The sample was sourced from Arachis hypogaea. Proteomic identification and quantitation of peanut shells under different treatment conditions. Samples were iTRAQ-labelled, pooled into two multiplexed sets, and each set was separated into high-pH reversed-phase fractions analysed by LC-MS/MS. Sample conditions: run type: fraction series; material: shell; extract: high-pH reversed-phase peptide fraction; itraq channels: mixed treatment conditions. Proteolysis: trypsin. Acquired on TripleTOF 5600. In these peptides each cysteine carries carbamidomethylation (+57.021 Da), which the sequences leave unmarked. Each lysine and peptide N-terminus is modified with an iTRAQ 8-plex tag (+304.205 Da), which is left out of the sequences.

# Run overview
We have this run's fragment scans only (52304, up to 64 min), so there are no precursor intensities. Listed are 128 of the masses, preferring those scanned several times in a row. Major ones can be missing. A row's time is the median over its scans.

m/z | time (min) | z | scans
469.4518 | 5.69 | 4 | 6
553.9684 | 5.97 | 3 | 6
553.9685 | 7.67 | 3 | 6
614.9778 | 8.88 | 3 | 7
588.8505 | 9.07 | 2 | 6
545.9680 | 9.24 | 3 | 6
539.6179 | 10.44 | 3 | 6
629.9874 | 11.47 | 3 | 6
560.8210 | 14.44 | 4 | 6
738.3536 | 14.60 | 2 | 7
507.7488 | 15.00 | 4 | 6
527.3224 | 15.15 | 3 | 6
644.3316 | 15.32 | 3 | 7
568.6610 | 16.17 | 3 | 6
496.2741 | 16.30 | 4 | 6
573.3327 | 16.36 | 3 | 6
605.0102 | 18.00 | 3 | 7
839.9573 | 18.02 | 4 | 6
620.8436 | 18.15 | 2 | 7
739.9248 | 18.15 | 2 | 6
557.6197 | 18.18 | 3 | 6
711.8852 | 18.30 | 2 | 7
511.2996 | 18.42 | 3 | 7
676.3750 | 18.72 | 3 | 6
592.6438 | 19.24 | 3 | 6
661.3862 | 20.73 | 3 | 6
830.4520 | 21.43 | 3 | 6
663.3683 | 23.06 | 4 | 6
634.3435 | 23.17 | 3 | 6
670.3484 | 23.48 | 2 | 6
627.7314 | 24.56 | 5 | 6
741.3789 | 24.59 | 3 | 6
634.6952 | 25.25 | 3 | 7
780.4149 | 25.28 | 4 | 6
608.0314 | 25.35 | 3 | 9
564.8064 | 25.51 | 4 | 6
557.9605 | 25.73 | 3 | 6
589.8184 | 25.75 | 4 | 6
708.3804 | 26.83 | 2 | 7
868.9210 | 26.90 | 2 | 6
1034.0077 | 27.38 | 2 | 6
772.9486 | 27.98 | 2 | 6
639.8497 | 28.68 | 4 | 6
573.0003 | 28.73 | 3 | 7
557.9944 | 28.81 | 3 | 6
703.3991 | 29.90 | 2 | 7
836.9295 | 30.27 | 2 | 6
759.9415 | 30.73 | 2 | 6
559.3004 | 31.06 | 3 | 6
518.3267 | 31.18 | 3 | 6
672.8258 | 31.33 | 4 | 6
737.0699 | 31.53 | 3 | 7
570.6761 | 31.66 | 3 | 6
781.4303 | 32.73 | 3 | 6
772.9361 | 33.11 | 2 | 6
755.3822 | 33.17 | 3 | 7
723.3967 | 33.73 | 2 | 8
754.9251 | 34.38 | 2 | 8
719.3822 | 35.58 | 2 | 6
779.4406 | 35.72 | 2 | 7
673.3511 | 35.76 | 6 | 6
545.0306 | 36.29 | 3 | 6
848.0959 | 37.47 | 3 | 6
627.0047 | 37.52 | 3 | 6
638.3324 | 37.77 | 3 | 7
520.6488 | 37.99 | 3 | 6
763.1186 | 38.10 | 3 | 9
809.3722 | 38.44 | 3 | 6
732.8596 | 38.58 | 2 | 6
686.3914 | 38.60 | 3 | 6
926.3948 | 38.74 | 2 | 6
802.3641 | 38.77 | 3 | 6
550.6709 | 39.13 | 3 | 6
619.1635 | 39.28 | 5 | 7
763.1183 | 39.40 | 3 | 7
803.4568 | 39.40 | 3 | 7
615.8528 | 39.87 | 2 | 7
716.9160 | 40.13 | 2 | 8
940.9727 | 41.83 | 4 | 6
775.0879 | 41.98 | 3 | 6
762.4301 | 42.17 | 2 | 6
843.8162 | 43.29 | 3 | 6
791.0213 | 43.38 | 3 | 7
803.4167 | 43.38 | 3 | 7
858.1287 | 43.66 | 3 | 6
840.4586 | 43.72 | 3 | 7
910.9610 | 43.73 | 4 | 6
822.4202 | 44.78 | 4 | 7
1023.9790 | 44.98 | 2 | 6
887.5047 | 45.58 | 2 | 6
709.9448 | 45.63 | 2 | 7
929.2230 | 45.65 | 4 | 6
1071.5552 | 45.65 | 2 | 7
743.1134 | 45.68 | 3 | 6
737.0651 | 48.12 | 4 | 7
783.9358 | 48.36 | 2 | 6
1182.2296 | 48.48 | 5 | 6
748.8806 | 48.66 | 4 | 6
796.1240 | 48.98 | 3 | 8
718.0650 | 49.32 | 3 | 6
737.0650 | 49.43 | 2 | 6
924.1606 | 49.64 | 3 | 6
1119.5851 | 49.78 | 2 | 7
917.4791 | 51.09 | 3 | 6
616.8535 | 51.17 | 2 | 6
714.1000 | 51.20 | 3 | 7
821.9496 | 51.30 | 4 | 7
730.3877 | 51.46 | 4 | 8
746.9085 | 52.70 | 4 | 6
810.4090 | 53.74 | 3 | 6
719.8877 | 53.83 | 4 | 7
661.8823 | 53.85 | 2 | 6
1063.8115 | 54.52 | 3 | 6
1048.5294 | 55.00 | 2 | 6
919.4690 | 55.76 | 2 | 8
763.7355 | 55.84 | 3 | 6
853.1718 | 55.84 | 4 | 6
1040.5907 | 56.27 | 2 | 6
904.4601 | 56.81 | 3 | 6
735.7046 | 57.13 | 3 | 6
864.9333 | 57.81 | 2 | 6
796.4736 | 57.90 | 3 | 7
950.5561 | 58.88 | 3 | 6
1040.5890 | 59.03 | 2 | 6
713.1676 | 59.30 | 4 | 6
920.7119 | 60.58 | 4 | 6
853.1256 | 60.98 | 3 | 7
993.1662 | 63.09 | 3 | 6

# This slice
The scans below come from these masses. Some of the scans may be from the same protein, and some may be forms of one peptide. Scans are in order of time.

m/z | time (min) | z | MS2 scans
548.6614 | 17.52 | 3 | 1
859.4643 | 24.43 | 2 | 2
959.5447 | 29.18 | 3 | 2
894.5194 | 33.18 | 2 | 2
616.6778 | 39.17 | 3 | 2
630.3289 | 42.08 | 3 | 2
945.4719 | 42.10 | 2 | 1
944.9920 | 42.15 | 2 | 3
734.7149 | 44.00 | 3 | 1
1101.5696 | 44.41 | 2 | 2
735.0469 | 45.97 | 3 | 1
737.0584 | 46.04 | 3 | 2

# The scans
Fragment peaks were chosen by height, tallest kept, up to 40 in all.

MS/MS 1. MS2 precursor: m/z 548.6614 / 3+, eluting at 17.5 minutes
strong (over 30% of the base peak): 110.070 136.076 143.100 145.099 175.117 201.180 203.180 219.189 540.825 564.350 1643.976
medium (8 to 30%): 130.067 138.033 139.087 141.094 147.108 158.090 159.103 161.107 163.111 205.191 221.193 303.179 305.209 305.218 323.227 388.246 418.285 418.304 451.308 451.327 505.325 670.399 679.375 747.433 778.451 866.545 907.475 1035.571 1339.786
Call: KEVDYLLR
Confidence in the match: fairly high
From: Ribulose bisphosphate carboxylase small subunit (rbcS, A0A075M506)
Fragment ions:
imm Y 136.08
y1-NH3 158.09
y1 175.12
tag ion 305.21
b4++ 540.83
y4 564.35
b6-NH3++ 670.40
y5 679.38
y6 778.45
b2 866.55
y7 907.48
b6-NH3 1339.79
prec 1643.98

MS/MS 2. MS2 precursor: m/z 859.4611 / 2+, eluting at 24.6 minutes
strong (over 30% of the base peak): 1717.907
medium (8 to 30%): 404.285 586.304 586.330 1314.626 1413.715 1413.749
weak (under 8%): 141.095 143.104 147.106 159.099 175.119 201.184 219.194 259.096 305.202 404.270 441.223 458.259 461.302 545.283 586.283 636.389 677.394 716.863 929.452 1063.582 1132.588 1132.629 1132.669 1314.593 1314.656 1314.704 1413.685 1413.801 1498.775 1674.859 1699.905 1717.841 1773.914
Call: VGTNLEVDGAPWR
Confidence in the match: high
From: Elongation factor P (Ahy_B04g071471, A0A444ZKS3)
Fragment ions:
y1 175.12
b1 404.29
y3-NH3 441.22
y3 458.26
b2 461.30
y5 586.30
y8 929.45
b8 1132.63
y12 1314.66

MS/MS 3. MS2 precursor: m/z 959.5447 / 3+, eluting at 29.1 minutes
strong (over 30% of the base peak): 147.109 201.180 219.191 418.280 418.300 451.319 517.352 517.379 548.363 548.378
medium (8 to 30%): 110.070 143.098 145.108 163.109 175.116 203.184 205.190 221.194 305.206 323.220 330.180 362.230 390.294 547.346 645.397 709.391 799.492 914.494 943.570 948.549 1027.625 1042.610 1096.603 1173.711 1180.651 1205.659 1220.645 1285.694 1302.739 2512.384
Call: IVPANIDKPDWADDGIPK
Confidence in the match: fairly high
From: Methionine aminopeptidase (Ahy_A02g005431, A0A445E755)
Fragment ions:
b1 418.30
y1 451.32
b2 517.38
y2 548.38
internal-DKP 645.40
b5 799.49
y6 948.55
b7 1027.63
y14++ 1096.60
y16++ 1180.65
y8 1205.66

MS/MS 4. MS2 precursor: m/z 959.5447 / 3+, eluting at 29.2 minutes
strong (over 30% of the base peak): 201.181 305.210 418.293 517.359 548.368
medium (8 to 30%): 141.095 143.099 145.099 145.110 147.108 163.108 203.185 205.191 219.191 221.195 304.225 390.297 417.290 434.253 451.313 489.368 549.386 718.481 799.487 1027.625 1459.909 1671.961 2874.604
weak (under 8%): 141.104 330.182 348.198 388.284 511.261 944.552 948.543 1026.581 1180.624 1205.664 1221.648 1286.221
Same precursor as scan 3 and at about the same time. Shared peaks include scan 3's b1, b5, b7, y1, y2, y6 and y8.
Call: IVPANIDKPDWADDGIPK
Confidence in the match: high
From: Methionine aminopeptidase (Ahy_A02g005431, A0A445E755)
Fragment ions:
tag ion 305.21
a1 390.30
b1 418.29
y1 451.31
a2 489.37
b2 517.36
y2 548.37
y4 718.48
b5 799.49
y6 948.54
b7 1027.63
y16++ 1180.62
y8 1205.66
y17-NH3++ 1221.65
b8 1459.91
b10 1671.96

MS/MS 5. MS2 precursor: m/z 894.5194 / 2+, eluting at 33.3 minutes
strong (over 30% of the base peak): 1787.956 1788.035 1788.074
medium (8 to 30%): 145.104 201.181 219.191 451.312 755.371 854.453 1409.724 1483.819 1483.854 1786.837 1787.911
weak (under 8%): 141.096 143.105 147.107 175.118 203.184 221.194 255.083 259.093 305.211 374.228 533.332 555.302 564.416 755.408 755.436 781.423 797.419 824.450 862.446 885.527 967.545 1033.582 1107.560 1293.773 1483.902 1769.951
Call: SYAEVLQELK
Confidence in the match: fairly high
From: cysteine--tRNA ligase (Ahy_B09g099866, A0A444XV50)
Fragment ions:
tag ion 305.21
y1 451.31
b2 555.30
b5 854.45
prec-H2O++ 885.53
b6 967.55
prec 1788.04

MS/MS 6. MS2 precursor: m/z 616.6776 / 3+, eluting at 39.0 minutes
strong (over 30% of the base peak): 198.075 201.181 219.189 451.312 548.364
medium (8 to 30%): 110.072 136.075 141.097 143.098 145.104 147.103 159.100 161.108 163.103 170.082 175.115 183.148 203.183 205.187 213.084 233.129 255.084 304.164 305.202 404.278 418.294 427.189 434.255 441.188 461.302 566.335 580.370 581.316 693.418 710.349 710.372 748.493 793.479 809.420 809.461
Call: EFEVFVGGLDK
Confidence in the match: high
From: RRM domain-containing protein (Ahy_B09g095331, A0A444XDJ1)
Fragment ions:
b1 434.26
y1 451.31
y2 566.34
b2 581.32
b3 710.37
y5 793.48
b4 809.42

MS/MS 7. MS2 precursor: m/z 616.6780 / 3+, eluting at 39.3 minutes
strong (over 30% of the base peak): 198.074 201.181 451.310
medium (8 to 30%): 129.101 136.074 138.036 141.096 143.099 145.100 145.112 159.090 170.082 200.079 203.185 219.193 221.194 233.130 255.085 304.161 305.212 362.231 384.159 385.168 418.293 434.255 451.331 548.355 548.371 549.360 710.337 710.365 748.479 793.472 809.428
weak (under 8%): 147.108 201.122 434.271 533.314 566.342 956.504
The same precursor as scan 6 and at about the same time. The peaks in common include scan 6's b1, b3, b4, y1, y2 and y5.
Call: EFEVFVGGLDK
Confidence in the match: high
From: RRM domain-containing protein (Ahy_B09g095331, A0A444XDJ1)
Fragment ions:
tag ion 305.21
b1 434.26
y1 451.31
y2 566.34
b3 710.37
y5 793.47
b4 809.43
b5 956.50

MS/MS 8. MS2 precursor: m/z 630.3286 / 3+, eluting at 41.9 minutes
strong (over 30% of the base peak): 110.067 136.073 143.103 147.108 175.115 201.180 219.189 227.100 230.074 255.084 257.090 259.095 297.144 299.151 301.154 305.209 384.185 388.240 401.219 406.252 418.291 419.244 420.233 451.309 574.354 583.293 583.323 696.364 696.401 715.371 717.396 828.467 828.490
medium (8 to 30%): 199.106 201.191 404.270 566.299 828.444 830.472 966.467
Call: DYIVQEGDVMLFR
Confidence in the match: fairly high
From: Obg-like ATPase 1 (Ahy_B03g064756, A0A445A0D4)
Fragment ions:
b1 420.23
b2 583.29
b3 696.40
y8 966.47

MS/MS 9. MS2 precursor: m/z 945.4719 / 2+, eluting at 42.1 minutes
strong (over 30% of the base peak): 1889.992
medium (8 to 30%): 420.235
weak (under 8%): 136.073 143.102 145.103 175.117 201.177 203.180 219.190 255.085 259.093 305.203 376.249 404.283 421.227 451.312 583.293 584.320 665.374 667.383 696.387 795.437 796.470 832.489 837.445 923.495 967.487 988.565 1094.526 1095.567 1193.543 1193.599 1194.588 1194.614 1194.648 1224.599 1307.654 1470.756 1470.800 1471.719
Call: DYIVQEGDVMLFR as its M+1 isotope
Confidence in the match: fairly high
From: Obg-like ATPase 1 (Ahy_B03g064756, A0A445A0D4)
Fragment ions:
imm Y 136.07
y1 175.12
b1 420.24
b2 583.29
y5 665.37
b3 696.39
y7 837.45
y9 1094.53
y10 1193.60
b8 1224.60

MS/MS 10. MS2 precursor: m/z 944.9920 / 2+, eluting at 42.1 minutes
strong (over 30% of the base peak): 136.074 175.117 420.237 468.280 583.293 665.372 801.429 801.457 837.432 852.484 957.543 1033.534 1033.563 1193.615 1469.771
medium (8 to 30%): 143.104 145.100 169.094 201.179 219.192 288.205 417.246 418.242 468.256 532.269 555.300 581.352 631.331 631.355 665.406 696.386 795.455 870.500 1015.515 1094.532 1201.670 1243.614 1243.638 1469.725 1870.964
Same neutral mass as scan 8, at another charge and at about the same time. The peaks in common include that scan's b1, b2 and b3.
Call: DYIVQEGDVMLFR
Confidence in the match: high
From: Obg-like ATPase 1 (Ahy_B03g064756, A0A445A0D4)
Fragment ions:
imm Y 136.07
y1 175.12
y3-NH3 418.24
b1 420.24
a2 555.30
b2 583.29
y5 665.37
b3 696.39
b4 795.46
y7 837.43
y9 1094.53
y10 1193.62
y12 1469.73

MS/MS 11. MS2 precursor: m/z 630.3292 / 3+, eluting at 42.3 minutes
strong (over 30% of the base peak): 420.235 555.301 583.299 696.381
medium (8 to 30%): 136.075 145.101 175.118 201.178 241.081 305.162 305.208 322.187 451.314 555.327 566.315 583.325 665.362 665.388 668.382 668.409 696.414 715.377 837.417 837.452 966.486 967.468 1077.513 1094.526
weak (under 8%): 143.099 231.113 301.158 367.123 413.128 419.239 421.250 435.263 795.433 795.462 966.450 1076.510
Same precursor as scan 8 and at about the same time. Recurring here: that scan's b1, b2 and y8.
Call: DYIVQEGDVMLFR
Confidence in the match: high
From: Obg-like ATPase 1 (Ahy_B03g064756, A0A445A0D4)
Fragment ions:
imm Y 136.08
y1 175.12
internal-VM 231.11
y2-NH3 305.16
y2 322.19
b1 420.24
y3 435.26
a2 555.30
y4 566.32
b2 583.30
y5 665.39
a3 668.38
b3 696.38
b4 795.46
y7 837.42
y8 966.49
y9-H2O 1076.51
y9-NH3 1077.51
y9 1094.53

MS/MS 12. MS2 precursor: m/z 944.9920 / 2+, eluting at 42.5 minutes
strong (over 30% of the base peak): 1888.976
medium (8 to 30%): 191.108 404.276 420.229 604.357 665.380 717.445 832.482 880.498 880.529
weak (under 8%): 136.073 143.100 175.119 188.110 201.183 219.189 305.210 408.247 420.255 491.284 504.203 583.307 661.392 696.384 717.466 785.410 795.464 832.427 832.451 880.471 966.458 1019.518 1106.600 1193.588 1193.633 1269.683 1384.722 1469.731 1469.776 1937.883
Same precursor as scan 10 and at about the same time. Shared peaks include scan 10's b2, b3, b4, y1, y5 and y12.
Call: DYIVQEGDVMLFR
Confidence in the match: fairly high
From: Obg-like ATPase 1 (Ahy_B03g064756, A0A445A0D4)
Fragment ions:
y1 175.12
tag ion 305.21
b2 583.31
y5 665.38
b3 696.38
b4 795.46
y8 966.46
y10 1193.59
y12 1469.73
prec 1888.98

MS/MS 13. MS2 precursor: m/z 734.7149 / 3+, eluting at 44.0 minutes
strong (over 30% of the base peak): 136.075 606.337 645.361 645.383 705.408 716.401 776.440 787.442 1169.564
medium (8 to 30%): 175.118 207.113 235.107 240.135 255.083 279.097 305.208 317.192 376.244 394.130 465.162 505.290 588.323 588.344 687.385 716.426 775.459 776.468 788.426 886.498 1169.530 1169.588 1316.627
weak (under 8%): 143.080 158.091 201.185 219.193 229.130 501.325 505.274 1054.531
Call: AETVAYDDFVAAGSLAAAR
Confidence in the match: high
From: Obg-like ATPase 1 (Ahy_B03g064756, A0A445A0D4)
Fragment ions:
imm Y 136.08
internal-AA 143.08
y1-NH3 158.09
y1 175.12
internal-AY-CO 207.11
y2-NH3 229.13
internal-AY 235.11
internal-YD 279.10
y3 317.19
b1 376.24
internal-AYDD 465.16
b2 505.29
b3-H2O 588.32
y6 588.34
b3 606.34
y7 645.36
b4-H2O 687.39
b4 705.41
y8 716.40
b5 776.44
y9 787.44
y10 886.50
b7 1054.53
b8 1169.56
b9 1316.63

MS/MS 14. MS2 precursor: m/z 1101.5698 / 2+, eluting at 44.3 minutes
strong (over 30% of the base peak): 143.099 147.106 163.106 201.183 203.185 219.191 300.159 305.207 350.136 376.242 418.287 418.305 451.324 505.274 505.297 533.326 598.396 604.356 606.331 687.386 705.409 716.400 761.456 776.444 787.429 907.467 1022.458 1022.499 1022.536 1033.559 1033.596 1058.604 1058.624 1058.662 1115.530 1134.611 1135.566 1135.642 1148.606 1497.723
The same neutral mass as scan 13, at another charge and at about the same time. Shared peaks include that scan's b1, b2, b3, b4, b5, y8 and y9.
Call: AETVAYDDFVAAGSLAAAR
Confidence in the match: high
From: Obg-like ATPase 1 (Ahy_B03g064756, A0A445A0D4)
Fragment ions:
b1 376.24
b2 505.30
b3 606.33
b4-H2O 687.39
b4 705.41
y8 716.40
b5 776.44
y9 787.43
y11 1033.60
y12 1148.61
y15 1497.72

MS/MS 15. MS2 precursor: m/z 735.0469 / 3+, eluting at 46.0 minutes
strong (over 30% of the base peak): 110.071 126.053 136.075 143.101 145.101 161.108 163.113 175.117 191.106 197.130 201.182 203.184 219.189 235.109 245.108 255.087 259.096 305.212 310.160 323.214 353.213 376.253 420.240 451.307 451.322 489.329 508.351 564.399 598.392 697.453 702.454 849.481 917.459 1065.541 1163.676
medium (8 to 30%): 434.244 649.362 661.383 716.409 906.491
Call: AETVAYDDFVAAGSLAAAR as its M+1 isotope
Confidence in the match: low
From: Obg-like ATPase 1 (Ahy_B03g064756, A0A445A0D4), if the peptide is right
Fragment ions:
imm Y 136.08
y1 175.12
tag ion 305.21
b1 376.25
y8 716.41

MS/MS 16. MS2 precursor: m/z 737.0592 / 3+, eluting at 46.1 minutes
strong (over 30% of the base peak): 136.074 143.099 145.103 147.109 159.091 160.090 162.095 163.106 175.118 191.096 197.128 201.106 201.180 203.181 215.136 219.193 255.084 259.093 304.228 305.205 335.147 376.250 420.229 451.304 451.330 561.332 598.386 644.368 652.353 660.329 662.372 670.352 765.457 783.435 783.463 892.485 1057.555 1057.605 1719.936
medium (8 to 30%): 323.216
Call: AGQTFTIEPMINAGIWR
Confidence in the match: fairly high
From: Methionine aminopeptidase (Ahy_A02g005431, A0A445E755)
Fragment ions:
imm W 159.09
y1 175.12
b1 376.25
b3 561.33
b4-H2O 644.37
b4 662.37
b6-H2O 892.49
y9 1057.56

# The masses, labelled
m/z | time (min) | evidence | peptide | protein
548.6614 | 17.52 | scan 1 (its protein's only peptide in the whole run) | KEVDYLLR | rbcS (rests on one peptide)
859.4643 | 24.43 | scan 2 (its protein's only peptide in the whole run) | VGTNLEVDGAPWR | Elongation factor P (A0A444ZKS3) (rests on one peptide)
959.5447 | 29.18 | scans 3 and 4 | IVPANIDKPDWADDGIPK | Methionine aminopeptidase (A0A445E755)
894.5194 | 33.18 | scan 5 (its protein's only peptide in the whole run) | SYAEVLQELK | cysteine--tRNA ligase (A0A444XV50) (rests on one peptide)
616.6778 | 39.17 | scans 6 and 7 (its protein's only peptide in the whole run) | EFEVFVGGLDK | RRM domain-containing protein (A0A444XDJ1) (rests on one peptide)
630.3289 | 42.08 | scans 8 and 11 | DYIVQEGDVMLFR | Obg-like ATPase 1 (A0A445A0D4)
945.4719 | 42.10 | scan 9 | DYIVQEGDVMLFR as its M+1 isotope | Obg-like ATPase 1 (A0A445A0D4)
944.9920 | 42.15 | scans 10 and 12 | DYIVQEGDVMLFR | Obg-like ATPase 1 (A0A445A0D4)
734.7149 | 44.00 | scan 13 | AETVAYDDFVAAGSLAAAR | Obg-like ATPase 1 (A0A445A0D4)
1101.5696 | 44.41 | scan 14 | AETVAYDDFVAAGSLAAAR | Obg-like ATPase 1 (A0A445A0D4)
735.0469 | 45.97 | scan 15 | AETVAYDDFVAAGSLAAAR as its M+1 isotope (only a guess) | Obg-like ATPase 1 (A0A445A0D4), if the peptide is right
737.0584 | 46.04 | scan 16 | AGQTFTIEPMINAGIWR | Methionine aminopeptidase (A0A445E755)

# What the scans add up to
- Scans 3, 4 and 16: 2 peptides of Methionine aminopeptidase (Ahy_A02g005431, A0A445E755). These scans cover residues 115-132 and 335-351 of its 402 residues.
- Scans 8, 9, 10, 11, 12, 13 and 14: 2 peptides of Obg-like ATPase 1 (Ahy_B03g064756, A0A445A0D4). These scans cover residues 480-498 and 509-521 of its 524 residues. Scan 15 may belong here too.